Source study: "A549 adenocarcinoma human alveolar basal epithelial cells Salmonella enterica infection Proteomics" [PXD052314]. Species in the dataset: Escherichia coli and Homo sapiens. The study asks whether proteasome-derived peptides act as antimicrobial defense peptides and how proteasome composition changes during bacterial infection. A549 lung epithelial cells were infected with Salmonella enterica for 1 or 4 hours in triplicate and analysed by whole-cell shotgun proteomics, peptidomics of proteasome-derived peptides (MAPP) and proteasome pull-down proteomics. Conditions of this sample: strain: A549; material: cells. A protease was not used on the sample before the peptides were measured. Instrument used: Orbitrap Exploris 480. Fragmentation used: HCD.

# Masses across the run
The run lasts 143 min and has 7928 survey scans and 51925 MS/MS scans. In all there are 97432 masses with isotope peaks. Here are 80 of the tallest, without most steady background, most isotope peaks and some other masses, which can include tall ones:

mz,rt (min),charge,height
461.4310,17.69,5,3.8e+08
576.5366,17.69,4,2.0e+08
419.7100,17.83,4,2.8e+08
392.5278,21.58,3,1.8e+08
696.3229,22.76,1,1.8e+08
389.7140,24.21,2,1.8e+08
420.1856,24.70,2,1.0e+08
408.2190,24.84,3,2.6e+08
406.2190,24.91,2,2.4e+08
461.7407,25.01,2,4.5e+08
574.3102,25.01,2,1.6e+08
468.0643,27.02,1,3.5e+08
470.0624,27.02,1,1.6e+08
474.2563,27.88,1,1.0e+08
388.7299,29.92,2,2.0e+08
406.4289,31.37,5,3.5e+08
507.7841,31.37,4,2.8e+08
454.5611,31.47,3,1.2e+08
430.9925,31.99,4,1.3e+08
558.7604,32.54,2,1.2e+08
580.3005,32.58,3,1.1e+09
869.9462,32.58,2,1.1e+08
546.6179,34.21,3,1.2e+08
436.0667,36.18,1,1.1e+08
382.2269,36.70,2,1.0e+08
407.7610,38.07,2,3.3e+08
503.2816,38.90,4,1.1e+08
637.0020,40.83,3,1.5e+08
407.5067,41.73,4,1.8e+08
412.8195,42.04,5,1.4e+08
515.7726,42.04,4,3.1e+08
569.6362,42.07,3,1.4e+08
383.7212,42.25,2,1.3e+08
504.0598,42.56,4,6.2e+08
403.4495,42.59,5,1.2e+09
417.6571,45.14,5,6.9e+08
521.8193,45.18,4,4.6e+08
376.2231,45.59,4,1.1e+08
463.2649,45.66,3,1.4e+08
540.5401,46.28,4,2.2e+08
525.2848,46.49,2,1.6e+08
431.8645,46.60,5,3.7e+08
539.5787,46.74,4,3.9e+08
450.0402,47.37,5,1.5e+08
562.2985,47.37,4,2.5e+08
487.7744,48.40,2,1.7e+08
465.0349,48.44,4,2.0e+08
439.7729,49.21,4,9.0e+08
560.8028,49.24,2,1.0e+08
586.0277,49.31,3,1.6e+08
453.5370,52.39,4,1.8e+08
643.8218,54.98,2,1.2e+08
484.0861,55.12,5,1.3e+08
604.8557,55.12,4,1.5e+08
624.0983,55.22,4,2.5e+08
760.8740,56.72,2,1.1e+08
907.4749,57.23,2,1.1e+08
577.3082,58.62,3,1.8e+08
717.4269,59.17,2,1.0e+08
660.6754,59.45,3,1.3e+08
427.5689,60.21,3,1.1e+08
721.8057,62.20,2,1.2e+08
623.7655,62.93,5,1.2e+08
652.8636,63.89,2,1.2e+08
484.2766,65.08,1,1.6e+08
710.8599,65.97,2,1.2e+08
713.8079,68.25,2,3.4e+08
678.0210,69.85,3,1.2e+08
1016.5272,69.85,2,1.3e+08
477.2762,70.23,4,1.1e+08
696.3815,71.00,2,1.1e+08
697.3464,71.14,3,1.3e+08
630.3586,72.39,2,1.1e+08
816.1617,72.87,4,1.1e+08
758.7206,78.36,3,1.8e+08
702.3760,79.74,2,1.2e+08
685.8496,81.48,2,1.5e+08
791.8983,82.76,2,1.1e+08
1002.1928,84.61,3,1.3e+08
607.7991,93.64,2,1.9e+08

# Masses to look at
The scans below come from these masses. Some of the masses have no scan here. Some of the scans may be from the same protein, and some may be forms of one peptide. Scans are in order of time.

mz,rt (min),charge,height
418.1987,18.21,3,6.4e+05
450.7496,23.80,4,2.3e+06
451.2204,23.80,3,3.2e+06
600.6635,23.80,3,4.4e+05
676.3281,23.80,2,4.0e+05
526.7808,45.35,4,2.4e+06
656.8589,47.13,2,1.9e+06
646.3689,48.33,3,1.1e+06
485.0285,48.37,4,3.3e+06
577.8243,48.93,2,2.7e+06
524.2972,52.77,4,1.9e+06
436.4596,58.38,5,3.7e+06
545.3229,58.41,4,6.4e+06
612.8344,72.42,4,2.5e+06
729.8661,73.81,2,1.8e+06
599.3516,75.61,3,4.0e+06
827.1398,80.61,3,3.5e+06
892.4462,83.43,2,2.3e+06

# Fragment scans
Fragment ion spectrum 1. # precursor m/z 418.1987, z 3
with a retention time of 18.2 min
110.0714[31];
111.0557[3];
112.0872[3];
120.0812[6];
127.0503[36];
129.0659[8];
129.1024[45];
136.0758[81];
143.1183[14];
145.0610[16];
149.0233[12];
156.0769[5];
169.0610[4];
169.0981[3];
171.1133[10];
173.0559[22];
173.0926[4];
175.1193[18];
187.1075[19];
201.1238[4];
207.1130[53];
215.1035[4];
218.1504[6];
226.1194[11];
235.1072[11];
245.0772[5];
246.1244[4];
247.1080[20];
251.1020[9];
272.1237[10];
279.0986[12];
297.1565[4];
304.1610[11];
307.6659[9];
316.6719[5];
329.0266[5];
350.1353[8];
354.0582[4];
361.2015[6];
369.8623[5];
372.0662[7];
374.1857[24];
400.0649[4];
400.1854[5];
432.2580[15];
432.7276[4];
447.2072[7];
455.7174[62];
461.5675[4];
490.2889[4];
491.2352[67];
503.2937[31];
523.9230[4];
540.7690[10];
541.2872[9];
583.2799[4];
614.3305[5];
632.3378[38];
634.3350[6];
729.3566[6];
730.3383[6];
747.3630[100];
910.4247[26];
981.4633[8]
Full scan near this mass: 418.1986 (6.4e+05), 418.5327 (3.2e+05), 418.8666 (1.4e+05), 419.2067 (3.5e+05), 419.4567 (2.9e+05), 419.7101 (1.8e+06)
Ranking: {"GDVAYDEAKER": "99%"}
Identified fragments: 175.1193 = y1, 304.1610 = y2, 432.2580 = y3, 503.2937 = y4, 632.3378 = y5, 316.6719 = y5^2, 747.3630 = y6, 374.1857 = y6^2, 910.4247 = y7, 455.7174 = y7^2, 981.4633 = y8, 491.2352 = y8^2, 540.7690 = y9^2, 173.0559 = b2, 272.1237 = b3, 614.3305 = y5-H2O, 307.6659 = y5-H2O^2, 729.3566 = y6-H2O, 730.3383 = y6-NH3, 447.2072 = y7-NH3^2, 145.0610 = a2, 143.1183 = int. VA-CO, 171.1133 = int. VA, 187.1075 = int. DV-CO, 207.1130 = int. AY-CO, 215.1035 = int. DV, 235.1072 = int. AY, 245.0772 = int. DE, 251.1020 = int. YD-CO, 279.0986 = int. YD, 350.1353 = int. AYD, 112.0872 = R-NH3 immonium, 136.0758 = Y immonium

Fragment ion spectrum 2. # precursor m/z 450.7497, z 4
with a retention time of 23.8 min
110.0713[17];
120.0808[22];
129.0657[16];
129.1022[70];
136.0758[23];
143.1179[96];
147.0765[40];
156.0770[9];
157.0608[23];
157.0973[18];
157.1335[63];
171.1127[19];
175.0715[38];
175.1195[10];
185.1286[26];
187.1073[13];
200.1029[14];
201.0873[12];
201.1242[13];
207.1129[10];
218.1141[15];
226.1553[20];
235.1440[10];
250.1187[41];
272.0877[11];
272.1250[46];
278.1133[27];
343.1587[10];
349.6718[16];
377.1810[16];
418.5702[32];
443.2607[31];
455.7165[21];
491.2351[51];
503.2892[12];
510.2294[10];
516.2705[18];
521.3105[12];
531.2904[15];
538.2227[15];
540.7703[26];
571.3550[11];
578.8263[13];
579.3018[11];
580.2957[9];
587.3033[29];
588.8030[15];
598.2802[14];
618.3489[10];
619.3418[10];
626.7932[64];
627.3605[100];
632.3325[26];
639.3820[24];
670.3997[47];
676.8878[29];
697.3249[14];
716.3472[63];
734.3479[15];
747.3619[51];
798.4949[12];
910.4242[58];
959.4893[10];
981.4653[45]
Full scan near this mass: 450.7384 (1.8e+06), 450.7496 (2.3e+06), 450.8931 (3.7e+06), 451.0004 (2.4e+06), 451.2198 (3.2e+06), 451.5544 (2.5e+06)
Ranking: {"GINYVPDDKKPNGRKV": "90%"}
Identified fragments: 670.3997 = y6, 798.4949 = y7, 521.3105 = y9^2, 578.8263 = y10^2, 418.5702 = y11^3, 676.8878 = y12^2, 171.1127 = b2, 618.3489 = y11-H2O^2, 143.1179 = a2, 377.1810 = int. NYV, 136.0758 = Y immonium

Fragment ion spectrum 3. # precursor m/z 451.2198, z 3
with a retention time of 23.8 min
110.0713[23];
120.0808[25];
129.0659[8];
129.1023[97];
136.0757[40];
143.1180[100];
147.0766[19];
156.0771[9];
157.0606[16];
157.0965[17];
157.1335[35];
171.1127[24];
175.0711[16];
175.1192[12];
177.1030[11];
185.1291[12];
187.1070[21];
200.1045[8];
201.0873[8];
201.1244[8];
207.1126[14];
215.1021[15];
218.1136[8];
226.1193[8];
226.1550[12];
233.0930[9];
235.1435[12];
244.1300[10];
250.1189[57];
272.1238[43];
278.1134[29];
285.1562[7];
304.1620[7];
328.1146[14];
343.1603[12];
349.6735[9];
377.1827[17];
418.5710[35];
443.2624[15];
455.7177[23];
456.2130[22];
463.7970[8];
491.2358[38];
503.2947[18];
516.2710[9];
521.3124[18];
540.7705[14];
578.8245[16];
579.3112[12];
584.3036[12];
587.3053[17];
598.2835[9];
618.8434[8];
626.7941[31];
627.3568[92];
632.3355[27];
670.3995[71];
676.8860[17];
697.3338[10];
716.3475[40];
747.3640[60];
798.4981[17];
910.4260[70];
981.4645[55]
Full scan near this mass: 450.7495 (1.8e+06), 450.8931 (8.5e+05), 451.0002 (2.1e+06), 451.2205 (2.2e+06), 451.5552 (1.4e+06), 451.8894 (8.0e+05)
Against scan 1, the neutral mass is about 99.06 Da heavier. Shared peaks include scan 1's y4, y5, y6, y7, y7^2, y8, y8^2 and y9^2. Shifted by that mass: scan 1's b2 to 272.1238 (b3 here).
Ranking: {"VGDVAYDEAKER": "99%"}
Identified fragments: 175.1192 = y1, 304.1620 = y2, 503.2947 = y4, 632.3355 = y5, 747.3640 = y6, 910.4260 = y7, 455.7177 = y7^2, 981.4645 = y8, 491.2358 = y8^2, 540.7705 = y9^2, 598.2835 = y10^2, 626.7941 = y11^2, 157.0965 = b2, 272.1238 = b3, 129.1023 = a2, 244.1300 = a3, 343.1603 = int. GDVA, 136.0757 = Y immonium

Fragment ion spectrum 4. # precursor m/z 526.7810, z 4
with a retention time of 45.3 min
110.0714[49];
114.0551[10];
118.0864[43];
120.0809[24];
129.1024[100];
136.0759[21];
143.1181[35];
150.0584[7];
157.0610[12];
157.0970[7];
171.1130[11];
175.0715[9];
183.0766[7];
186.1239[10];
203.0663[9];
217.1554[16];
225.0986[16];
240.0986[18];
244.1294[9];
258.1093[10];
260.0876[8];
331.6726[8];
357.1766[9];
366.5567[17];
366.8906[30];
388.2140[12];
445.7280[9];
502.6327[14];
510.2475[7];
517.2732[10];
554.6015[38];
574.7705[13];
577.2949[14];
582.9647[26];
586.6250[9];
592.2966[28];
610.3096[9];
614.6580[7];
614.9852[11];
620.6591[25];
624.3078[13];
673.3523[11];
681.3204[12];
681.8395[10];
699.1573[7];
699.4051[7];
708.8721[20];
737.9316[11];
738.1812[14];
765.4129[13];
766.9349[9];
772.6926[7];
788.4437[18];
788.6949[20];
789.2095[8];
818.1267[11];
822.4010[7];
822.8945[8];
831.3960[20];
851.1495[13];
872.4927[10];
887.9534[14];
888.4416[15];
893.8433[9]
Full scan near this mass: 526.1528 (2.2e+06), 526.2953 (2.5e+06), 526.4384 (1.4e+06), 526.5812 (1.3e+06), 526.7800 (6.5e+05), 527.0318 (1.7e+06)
Ranking: {"HSKTAHLDEEVNKGDILVV": "99%"}
Identified fragments: 118.0864 = y1, 217.1554 = y2, 225.0986 = b2, 331.6726 = b6^2, 388.2140 = b7^2, 445.7280 = b8^2, 510.2475 = b9^2, 574.7705 = b10^2, 624.3078 = b11^2, 681.3204 = b12^2, 831.3960 = b15^2, 554.6015 = b15^3, 592.2966 = b16^3, 822.4010 = b15-H2O^2, 110.0714 = H immonium

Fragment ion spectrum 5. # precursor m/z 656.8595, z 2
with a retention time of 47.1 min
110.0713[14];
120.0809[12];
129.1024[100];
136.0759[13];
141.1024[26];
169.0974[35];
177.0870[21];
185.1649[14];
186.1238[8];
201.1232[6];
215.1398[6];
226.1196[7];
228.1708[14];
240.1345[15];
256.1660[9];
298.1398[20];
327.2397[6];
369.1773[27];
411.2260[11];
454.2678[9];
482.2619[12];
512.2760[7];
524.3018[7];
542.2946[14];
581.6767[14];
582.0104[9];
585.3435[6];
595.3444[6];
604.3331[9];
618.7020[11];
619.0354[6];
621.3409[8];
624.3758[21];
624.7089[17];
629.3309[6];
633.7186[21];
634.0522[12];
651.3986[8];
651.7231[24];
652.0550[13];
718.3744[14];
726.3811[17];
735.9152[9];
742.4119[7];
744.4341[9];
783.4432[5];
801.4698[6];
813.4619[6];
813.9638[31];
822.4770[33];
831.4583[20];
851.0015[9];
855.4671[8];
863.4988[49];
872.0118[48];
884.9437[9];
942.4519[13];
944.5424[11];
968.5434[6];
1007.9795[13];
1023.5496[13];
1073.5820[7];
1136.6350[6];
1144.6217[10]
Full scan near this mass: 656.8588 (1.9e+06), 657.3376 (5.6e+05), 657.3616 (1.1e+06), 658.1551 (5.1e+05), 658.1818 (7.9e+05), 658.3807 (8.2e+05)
Ranking: {"APAEILNGKEISA": "99%"}
Identified fragments: 177.0870 = y2, 604.3331 = y6, 718.3744 = y7, 831.4583 = y8, 944.5424 = y9, 1073.5820 = y10, 1144.6217 = y11, 621.3409 = y12^2, 169.0974 = b2, 240.1345 = b3, 369.1773 = b4, 482.2619 = b5, 595.3444 = b6, 1023.5496 = b10, 512.2760 = b10^2, 1136.6350 = b11, 141.1024 = a2, 454.2678 = a5, 298.1398 = int. PAE, 411.2260 = int. PAEI

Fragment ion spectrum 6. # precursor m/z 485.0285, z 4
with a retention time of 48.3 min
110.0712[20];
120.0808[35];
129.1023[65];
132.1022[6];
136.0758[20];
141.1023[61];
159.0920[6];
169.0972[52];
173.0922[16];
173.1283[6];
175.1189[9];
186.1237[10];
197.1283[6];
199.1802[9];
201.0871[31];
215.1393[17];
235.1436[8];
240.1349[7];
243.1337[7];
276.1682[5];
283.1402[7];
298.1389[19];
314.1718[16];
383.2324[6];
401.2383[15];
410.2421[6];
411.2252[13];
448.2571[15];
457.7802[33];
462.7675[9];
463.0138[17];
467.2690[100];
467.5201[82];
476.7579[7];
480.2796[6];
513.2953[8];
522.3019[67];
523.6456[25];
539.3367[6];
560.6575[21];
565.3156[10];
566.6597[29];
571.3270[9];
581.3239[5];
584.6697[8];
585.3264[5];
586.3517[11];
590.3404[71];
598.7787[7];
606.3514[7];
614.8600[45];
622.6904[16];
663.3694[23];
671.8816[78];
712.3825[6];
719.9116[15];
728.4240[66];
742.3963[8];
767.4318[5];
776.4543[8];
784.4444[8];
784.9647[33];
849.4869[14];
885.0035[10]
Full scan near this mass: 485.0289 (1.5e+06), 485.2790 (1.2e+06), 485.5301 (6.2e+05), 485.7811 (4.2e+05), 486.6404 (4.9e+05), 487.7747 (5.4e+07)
Ranking: {"APAEILNGKEISAQIRAR": "99%"}
Identified fragments: 175.1189 = y1, 215.1393 = y5^3, 401.2383 = y7^2, 457.7802 = y8^2, 522.3019 = y9^2, 586.3517 = y10^2, 614.8600 = y11^2, 410.2421 = y11^3, 671.8816 = y12^2, 448.2571 = y12^3, 728.4240 = y13^2, 784.9647 = y14^2, 523.6456 = y14^3, 849.4869 = y15^2, 566.6597 = y15^3, 885.0035 = y16^2, 590.3404 = y16^3, 622.6904 = y17^3, 467.2690 = y17^4, 169.0972 = b2, 240.1349 = b3, 784.4444 = y7-NH3, 513.2953 = y9-H2O^2, 606.3514 = y11-NH3^2, 663.3694 = y12-NH3^2, 719.9116 = y13-NH3^2, 776.4543 = y14-NH3^2, 141.1023 = a2, 173.0922 = int. AE-CO, 186.1237 = int. GK, 201.0871 = int. AE, 243.1337 = int. EI, 298.1389 = int. PAE, 314.1718 = int. AEI, 411.2252 = int. PAEI, 467.5201 = y17^4 isotope

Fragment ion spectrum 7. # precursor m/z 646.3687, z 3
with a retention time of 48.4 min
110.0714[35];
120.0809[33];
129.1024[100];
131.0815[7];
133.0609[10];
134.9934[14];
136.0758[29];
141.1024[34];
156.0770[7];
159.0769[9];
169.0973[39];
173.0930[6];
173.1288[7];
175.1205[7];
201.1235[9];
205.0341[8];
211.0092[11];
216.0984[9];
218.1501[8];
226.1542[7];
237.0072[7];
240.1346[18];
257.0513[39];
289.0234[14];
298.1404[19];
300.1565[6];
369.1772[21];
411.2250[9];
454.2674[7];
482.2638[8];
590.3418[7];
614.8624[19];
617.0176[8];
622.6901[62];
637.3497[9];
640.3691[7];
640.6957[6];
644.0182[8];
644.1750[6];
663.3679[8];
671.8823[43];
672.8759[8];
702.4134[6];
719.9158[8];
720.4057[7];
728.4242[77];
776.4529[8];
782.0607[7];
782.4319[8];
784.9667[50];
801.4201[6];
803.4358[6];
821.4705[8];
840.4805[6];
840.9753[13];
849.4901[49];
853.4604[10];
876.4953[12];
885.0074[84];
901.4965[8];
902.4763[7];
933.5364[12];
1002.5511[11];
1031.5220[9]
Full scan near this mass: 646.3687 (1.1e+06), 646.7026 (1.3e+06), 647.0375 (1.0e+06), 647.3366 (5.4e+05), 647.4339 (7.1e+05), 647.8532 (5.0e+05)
Same neutral mass as scan 6, at another charge and at about the same time. Recurring here: that scan's y11^2, y12^2, y13^2, y14^2, y15^2, y16^2, y16^3 and y17^3.
Ranking: {"APAEILNGKEISAQIRAR": "90%"}
Identified fragments: 175.1205 = y1, 614.8624 = y11^2, 671.8823 = y12^2, 728.4242 = y13^2, 784.9667 = y14^2, 849.4901 = y15^2, 885.0074 = y16^2, 590.3418 = y16^3, 933.5364 = y17^2, 622.6901 = y17^3, 169.0973 = b2, 240.1346 = b3, 369.1772 = b4, 482.2638 = b5, 663.3679 = y12-NH3^2, 719.9158 = y13-NH3^2, 776.4529 = y14-NH3^2, 840.4805 = y15-H2O^2, 840.9753 = y15-NH3^2, 876.4953 = b9-H2O, 141.1024 = a2, 454.2674 = a5, 640.3691 = p-H2O^3, 640.6957 = p-NH3^3, 131.0815 = int. SA-CO, 159.0769 = int. SA, 173.1288 = int. IS-CO, 201.1235 = int. IS, 298.1404 = int. PAE, 411.2250 = int. PAEI

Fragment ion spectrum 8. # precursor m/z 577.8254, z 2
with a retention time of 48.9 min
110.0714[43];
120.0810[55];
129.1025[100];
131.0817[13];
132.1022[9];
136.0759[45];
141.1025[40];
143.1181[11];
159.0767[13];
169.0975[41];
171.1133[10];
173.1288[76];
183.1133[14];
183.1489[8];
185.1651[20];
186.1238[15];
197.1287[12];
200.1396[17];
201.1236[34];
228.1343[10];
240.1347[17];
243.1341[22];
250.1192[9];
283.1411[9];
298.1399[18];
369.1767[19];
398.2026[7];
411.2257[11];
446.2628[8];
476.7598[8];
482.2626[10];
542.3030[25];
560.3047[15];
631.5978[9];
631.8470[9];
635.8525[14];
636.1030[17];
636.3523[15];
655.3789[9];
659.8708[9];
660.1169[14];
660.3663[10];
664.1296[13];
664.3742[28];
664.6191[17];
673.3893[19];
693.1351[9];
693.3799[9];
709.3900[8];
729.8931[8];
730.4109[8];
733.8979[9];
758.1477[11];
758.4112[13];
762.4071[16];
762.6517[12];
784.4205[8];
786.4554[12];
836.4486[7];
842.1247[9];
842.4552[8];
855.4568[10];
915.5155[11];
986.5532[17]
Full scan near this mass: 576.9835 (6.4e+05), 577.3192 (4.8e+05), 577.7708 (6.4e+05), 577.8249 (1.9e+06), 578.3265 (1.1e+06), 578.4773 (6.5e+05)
Relative to scan 5, this peptide measures about 158.07 Da lighter. Shared peaks include that scan's b2, b3, b4 and b5. Moved by the same mass: scan 5's y6 to 446.2628 (y4 here), y7 to 560.3047 (y5 here), y8 to 673.3893 (y6 here), y10 to 915.5155 (y8 here), y11 to 986.5532 (y9 here).
Ranking: {"APAEILNGKEI": "99%"}
Identified fragments: 132.1022 = y1, 446.2628 = y4, 560.3047 = y5, 673.3893 = y6, 915.5155 = y8, 986.5532 = y9, 542.3030 = y10^2, 169.0975 = b2, 240.1347 = b3, 369.1767 = b4, 482.2626 = b5, 709.3900 = b7, 243.1341 = y2-H2O, 655.3789 = y6-H2O, 141.1025 = a2, 298.1399 = int. PAE, 411.2257 = int. PAEI

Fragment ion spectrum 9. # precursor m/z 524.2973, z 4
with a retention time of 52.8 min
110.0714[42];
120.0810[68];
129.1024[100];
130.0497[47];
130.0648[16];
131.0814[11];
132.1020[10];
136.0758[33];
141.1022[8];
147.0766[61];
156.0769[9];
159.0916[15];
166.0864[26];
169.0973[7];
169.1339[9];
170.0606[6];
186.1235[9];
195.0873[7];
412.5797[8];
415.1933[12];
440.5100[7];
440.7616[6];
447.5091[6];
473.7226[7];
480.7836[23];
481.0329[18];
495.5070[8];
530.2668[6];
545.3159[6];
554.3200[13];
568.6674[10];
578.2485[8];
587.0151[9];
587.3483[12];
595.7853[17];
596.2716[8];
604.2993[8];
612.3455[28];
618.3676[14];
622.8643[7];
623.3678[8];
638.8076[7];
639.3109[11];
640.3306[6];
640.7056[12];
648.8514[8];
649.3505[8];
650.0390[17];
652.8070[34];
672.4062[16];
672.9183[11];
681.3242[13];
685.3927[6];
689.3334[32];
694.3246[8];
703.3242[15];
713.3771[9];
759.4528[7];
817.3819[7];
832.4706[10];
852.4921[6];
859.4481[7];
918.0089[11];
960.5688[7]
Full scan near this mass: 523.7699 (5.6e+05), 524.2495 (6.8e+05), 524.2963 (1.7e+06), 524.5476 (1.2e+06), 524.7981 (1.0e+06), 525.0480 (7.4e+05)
Ranking: {"SAKRFLEKFKPGKWMIQ": "99%"}
Identified fragments: 147.0766 = y1, 859.4481 = y7, 832.4706 = b7, 960.5688 = b8, 480.7836 = b8^2, 554.3200 = b9^2, 618.3676 = b10^2, 412.5797 = b10^3, 759.4528 = b13^2, 852.4921 = b14^2, 568.6674 = b14^3, 918.0089 = b15^2, 612.3455 = b15^3, 650.0390 = b16^3, 130.0497 = y1-NH3, 545.3159 = b9-H2O^2, 131.0814 = a2, 713.3771 = int. PGKWMI, 120.0810 = F immonium, 159.0916 = W immonium

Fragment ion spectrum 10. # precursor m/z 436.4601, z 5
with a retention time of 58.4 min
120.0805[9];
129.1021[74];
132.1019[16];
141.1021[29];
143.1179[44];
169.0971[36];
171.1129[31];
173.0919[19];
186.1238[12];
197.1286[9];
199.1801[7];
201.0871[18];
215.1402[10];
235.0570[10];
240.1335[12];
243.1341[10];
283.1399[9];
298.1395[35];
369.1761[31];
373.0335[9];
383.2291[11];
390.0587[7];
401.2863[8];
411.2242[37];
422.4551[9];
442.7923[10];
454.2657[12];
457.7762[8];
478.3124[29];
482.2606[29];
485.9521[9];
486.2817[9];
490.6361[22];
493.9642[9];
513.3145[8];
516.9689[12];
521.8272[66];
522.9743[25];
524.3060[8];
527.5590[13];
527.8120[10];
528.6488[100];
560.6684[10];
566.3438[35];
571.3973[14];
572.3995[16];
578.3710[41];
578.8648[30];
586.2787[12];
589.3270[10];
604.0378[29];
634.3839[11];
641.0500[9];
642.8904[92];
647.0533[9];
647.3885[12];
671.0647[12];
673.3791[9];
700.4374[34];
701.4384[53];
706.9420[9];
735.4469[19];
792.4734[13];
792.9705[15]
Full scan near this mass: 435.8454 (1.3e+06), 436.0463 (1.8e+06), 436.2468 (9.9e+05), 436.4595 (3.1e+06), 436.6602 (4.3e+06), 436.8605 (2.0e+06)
Against scan 6, this peptide measures about 241.18 Da heavier. Recurring here: scan 6's b2 and b3. Shifted by that mass, divided by the ion's charge: that scan's y7^2 to 521.8272 (y9^2 here), y8^2 to 578.3710 (y10^2 here), y9^2 to 642.8904 (y11^2 here), y10^2 to 706.9420 (y12^2 here), y11^2 to 735.4469 (y13^2 here).
Ranking: {"APAEILNGKEISAQIRARLK": "99%"}
Identified fragments: 442.7923 = y7^2, 478.3124 = y8^2, 521.8272 = y9^2, 578.3710 = y10^2, 642.8904 = y11^2, 706.9420 = y12^2, 735.4469 = y13^2, 490.6361 = y13^3, 792.4734 = y14^2, 528.6488 = y14^3, 566.3438 = y15^3, 604.0378 = y16^3, 647.0533 = y17^3, 169.0971 = b2, 240.1335 = b3, 369.1761 = b4, 482.2606 = b5, 129.1021 = y1-H2O, 513.3145 = y9-NH3^2, 141.1021 = a2, 454.2657 = a5, 173.0919 = int. AE-CO, 186.1238 = int. GK, 201.0871 = int. AE, 215.1402 = int. EI-CO, 243.1341 = int. EI, 298.1395 = int. PAE, 411.2242 = int. PAEI, 524.3060 = int. PAEIL, 647.3885 = y17^3 isotope, 792.9705 = y14^2 isotope

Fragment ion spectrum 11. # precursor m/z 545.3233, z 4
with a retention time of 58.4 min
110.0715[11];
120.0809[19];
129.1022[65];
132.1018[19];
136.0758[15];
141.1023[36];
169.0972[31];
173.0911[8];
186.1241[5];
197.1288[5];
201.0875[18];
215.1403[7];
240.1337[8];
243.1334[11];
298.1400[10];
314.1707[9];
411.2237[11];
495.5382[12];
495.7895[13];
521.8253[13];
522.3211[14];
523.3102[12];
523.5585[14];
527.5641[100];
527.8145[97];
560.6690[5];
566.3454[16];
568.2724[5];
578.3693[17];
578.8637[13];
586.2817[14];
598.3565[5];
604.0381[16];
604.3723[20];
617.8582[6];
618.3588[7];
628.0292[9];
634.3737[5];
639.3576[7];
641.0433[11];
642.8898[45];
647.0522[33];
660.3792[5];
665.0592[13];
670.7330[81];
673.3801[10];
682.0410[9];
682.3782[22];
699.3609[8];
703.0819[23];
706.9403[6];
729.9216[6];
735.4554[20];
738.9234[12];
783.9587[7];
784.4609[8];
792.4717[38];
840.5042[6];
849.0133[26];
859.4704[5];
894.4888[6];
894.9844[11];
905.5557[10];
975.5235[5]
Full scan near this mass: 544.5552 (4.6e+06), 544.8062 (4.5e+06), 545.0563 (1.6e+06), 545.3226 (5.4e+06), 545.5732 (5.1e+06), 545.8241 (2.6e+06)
The same neutral mass as scan 10, at another charge and at about the same time. Recurring here: that scan's y10^2, y11^2, y12^2, y13^2, y14^2, y15^3, y16^3 and y17^3.
Ranking: {"APAEILNGKEISAQIRARLK": "99%"}
Identified fragments: 521.8253 = y9^2, 578.3693 = y10^2, 642.8898 = y11^2, 706.9403 = y12^2, 735.4554 = y13^2, 792.4717 = y14^2, 849.0133 = y15^2, 566.3454 = y15^3, 905.5557 = y16^2, 604.0381 = y16^3, 647.0522 = y17^3, 670.7330 = y18^3, 703.0819 = y19^3, 527.5641 = y19^4, 169.0972 = b2, 240.1337 = b3, 129.1022 = y1-H2O, 634.3737 = y11-NH3^2, 783.9587 = y14-NH3^2, 840.5042 = y15-NH3^2, 141.1023 = a2, 298.1400 = int. PAE, 314.1707 = int. AEI, 411.2237 = int. PAEI, 527.8145 = y19^4 isotope, 604.3723 = y16^3 isotope, 784.4609 = y14-NH3^2 isotope

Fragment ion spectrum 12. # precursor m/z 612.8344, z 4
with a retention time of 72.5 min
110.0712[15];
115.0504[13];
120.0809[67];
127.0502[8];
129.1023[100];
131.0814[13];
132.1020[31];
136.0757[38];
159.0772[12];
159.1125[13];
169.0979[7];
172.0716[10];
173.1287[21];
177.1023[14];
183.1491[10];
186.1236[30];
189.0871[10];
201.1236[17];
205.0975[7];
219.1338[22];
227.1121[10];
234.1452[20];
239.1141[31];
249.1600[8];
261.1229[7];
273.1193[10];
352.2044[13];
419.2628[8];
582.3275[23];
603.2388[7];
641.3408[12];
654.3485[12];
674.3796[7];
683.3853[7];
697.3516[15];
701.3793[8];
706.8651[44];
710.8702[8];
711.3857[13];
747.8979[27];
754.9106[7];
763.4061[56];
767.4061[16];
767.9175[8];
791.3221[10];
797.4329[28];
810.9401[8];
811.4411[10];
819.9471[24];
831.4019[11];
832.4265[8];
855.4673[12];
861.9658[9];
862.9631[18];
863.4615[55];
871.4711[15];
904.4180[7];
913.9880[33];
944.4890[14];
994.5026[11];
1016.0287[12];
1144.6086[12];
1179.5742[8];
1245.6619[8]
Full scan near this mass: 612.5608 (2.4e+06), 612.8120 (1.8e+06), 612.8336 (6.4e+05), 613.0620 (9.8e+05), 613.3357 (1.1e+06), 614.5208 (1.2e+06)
Ranking: {"THIKLPRTTTESEVMKYITSL": "90%"}
Identified fragments: 132.1020 = y1, 219.1338 = y2, 855.4673 = y7, 239.1141 = b2, 352.2044 = b3, 683.3853 = b12^2, 747.8979 = b13^2, 797.4329 = b14^2, 862.9631 = b15^2, 201.1236 = y2-H2O, 674.3796 = b12-H2O^2, 110.0712 = H immonium, 136.0757 = Y immonium
Probably mixed in: GGGTGSGFTSLLMERLSVDYGKKS/4 at m/z 612.56, with 115.0504 = b2, 172.0716 = b3, 234.1452 = y2, 273.1193 = b4, 419.2628 = y4, 582.3275 = y5, 697.3516 = y6

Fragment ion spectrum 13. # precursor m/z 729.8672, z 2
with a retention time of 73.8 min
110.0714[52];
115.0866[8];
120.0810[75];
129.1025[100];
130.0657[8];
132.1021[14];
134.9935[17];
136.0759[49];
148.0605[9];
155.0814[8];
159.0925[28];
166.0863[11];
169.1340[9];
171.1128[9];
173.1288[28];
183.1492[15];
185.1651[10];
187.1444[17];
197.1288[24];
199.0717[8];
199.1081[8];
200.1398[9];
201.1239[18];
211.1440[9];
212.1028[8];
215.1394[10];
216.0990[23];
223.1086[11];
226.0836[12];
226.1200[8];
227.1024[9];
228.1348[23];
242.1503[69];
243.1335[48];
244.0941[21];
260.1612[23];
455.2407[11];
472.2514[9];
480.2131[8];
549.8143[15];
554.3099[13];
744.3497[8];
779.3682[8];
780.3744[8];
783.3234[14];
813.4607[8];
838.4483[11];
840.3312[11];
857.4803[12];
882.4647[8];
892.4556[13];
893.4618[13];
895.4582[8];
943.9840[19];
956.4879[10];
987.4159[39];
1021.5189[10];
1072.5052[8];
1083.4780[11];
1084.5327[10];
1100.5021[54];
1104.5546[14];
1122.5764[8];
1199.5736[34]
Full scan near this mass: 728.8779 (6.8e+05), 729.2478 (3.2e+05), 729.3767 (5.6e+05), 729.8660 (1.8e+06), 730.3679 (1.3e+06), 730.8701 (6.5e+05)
Ranking: {"NEDSTVHGFLVQL": "99%"}
Identified fragments: 132.1021 = y1, 260.1612 = y2, 813.4607 = y7, 244.0941 = b2, 783.3234 = b7, 987.4159 = b9, 1100.5021 = b10, 1199.5736 = b11, 242.1503 = y2-H2O, 243.1335 = y2-NH3, 226.0836 = b2-H2O, 1083.4780 = b10-NH3, 216.0990 = a2, 1072.5052 = a10, 455.2407 = int. HGFL, 110.0714 = H immonium, 120.0810 = F immonium

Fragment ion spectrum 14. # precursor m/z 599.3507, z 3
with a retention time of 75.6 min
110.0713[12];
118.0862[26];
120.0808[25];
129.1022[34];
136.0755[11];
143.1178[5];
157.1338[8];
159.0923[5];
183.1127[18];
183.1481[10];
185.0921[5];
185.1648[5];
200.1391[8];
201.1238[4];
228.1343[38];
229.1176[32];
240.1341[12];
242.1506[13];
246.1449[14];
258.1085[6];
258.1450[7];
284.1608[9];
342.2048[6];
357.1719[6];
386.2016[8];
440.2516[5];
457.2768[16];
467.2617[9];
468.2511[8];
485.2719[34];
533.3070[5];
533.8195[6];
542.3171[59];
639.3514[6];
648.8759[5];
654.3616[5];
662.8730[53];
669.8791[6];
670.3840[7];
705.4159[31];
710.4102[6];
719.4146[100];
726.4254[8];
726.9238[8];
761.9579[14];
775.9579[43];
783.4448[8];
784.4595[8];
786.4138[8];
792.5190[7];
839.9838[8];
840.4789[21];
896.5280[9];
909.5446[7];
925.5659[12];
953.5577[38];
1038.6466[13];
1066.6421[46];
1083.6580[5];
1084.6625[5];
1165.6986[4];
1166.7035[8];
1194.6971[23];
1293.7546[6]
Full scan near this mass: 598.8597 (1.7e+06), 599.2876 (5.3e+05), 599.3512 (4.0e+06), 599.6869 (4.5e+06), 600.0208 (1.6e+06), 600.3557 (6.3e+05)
Ranking: {"KEQVPGFTPRLAILQV": "99%"}
Identified fragments: 118.0862 = y1, 246.1449 = y2, 258.1450 = b2, 386.2016 = b3, 485.2719 = b4, 639.3514 = b6, 786.4138 = b7, 662.8730 = b12^2, 719.4146 = b13^2, 775.9579 = b14^2, 839.9838 = b15^2, 228.1343 = y2-H2O, 229.1176 = y2-NH3, 342.2048 = y3-NH3, 240.1341 = b2-H2O, 185.0921 = b3-NH3^2, 467.2617 = b4-H2O, 654.3616 = b12-NH3^2, 710.4102 = b13-H2O^2, 457.2768 = a4, 242.1506 = int. LQ, 258.1085 = int. EQ, 120.0808 = F immonium

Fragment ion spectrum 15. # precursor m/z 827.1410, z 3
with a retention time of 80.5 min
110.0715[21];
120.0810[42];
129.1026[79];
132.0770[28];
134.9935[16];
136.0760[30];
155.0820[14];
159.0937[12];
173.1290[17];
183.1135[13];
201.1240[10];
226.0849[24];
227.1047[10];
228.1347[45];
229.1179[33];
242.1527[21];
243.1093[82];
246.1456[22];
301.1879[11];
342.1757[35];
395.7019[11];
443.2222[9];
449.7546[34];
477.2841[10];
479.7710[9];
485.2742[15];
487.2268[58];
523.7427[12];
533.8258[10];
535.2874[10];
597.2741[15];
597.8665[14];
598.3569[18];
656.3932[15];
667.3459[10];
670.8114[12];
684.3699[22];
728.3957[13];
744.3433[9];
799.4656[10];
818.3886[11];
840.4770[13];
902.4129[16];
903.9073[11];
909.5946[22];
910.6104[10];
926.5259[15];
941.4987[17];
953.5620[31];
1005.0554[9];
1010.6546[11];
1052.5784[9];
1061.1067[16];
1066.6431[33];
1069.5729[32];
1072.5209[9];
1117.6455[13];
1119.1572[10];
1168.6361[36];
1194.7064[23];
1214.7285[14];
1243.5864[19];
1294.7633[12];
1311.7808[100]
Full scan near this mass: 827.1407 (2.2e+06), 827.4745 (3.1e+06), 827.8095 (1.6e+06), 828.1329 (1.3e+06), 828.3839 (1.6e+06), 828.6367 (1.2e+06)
Against scan 14, this peptide measures about 683.37 Da heavier. Shared peaks include scan 14's y2. Moved by the same mass, divided by the ion's charge: that scan's b2 to 941.4987 (b8 here), b3 to 1069.5729 (b9 here), b4 to 1168.6361 (b10 here), b13^2 to 1061.1067 (b19^2 here), b14^2 to 1117.6455 (b20^2 here).
Ranking: {"NQVTQLKEQVPGFTPRLAILQV": "99%"}
Identified fragments: 246.1456 = y2, 909.5946 = y8, 1214.7285 = y11, 1311.7808 = y12, 656.3932 = y12^2, 1119.1572 = y20^2, 243.1093 = b2, 342.1757 = b3, 443.2222 = b4, 684.3699 = b6, 941.4987 = b8, 1069.5729 = b9, 535.2874 = b9^2, 1168.6361 = b10, 1061.1067 = b19^2, 1117.6455 = b20^2, 228.1347 = y2-H2O, 229.1179 = y2-NH3, 1294.7633 = y12-NH3, 226.0849 = b2-NH3, 667.3459 = b6-NH3, 1052.5784 = b19-NH3^2, 155.0820 = int. PG, 173.1290 = int. VT-CO, 183.1135 = int. VT-H2O, 201.1240 = int. VT, 242.1527 = int. QL, 485.2742 = int. KEQV, 120.0810 = F immonium

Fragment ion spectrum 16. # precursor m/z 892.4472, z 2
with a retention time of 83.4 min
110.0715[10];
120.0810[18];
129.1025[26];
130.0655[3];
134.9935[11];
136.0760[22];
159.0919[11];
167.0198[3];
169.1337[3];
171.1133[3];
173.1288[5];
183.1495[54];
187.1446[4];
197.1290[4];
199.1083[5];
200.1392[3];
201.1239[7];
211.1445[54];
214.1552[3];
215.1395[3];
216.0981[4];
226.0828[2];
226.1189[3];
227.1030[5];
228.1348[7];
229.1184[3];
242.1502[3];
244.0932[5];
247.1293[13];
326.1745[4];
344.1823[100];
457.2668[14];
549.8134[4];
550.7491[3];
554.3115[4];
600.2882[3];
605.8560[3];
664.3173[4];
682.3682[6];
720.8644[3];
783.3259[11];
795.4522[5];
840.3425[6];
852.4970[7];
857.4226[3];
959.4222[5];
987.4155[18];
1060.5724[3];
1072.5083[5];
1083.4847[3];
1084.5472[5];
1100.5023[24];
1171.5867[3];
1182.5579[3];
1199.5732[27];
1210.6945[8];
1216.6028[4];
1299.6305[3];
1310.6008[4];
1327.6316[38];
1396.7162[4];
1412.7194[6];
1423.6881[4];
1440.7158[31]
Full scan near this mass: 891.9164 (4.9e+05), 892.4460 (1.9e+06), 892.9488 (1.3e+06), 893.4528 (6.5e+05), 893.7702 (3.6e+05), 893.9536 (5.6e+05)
Compared with scan 13, this peptide measures about 325.16 Da heavier. Recurring here: that scan's b2, b7, b9, b10 and b11. Shifted by that mass: that scan's y1 to 457.2668 (y4 here).
Ranking: {"NEDSTVHGFLVQLPLD": "99%"}
Identified fragments: 247.1293 = y2, 344.1823 = y3, 457.2668 = y4, 244.0932 = b2, 783.3259 = b7, 840.3425 = b8, 987.4155 = b9, 1100.5023 = b10, 550.7491 = b10^2, 1199.5732 = b11, 600.2882 = b11^2, 1327.6316 = b12, 664.3173 = b12^2, 1440.7158 = b13, 720.8644 = b13^2, 229.1184 = y2-H2O, 326.1745 = y3-H2O, 226.0828 = b2-H2O, 1083.4847 = b10-NH3, 1310.6008 = b12-NH3, 1423.6881 = b13-NH3, 216.0981 = a2, 959.4222 = a9, 1072.5083 = a10, 1299.6305 = a12, 1412.7194 = a13, 173.1288 = int. TV-CO, 183.1495 = int. LP-CO, 200.1392 = int. VQ-CO, 201.1239 = int. TV, 211.1445 = int. LP, 214.1552 = int. QL-CO, 228.1348 = int. VQ, 242.1502 = int. QL, 110.0715 = H immonium, 120.0810 = F immonium

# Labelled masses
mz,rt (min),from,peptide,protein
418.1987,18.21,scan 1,GDVAYDEAKER,MTHFD1
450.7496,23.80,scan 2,GINYVPDDKKPNGRKV,MTHFD1
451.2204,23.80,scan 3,VGDVAYDEAKER,MTHFD1
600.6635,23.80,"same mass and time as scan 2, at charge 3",GINYVPDDKKPNGRKV,MTHFD1
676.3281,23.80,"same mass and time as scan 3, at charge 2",VGDVAYDEAKER,MTHFD1
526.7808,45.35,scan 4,HSKTAHLDEEVNKGDILVV,MTHFD1
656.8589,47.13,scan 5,APAEILNGKEISA,MTHFD1
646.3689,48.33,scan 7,APAEILNGKEISAQIRAR,MTHFD1
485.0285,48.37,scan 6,APAEILNGKEISAQIRAR,MTHFD1
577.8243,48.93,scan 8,APAEILNGKEI,MTHFD1
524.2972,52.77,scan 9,SAKRFLEKFKPGKWMIQ,MTHFD1
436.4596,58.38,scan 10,APAEILNGKEISAQIRARLK,MTHFD1
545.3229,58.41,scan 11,APAEILNGKEISAQIRARLK,MTHFD1
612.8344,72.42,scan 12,THIKLPRTTTESEVMKYITSL,MTHFD1
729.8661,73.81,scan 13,NEDSTVHGFLVQL,MTHFD1
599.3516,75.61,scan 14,KEQVPGFTPRLAILQV,MTHFD1
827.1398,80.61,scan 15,NQVTQLKEQVPGFTPRLAILQV,MTHFD1
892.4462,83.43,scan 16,NEDSTVHGFLVQLPLD,MTHFD1

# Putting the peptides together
- Scans 1, 2, 3, 4, 5, 6, 7, 8, 9, 10, 11, 12, 13, 14, 15 and 16: 14 peptides of C-1-tetrahydrofolate synthase, cytoplasmic (MTHFD1, P11586). These scans cover residues 2-43, 68-104, 196-214, 237-264 and 290-306 of its 935 residues.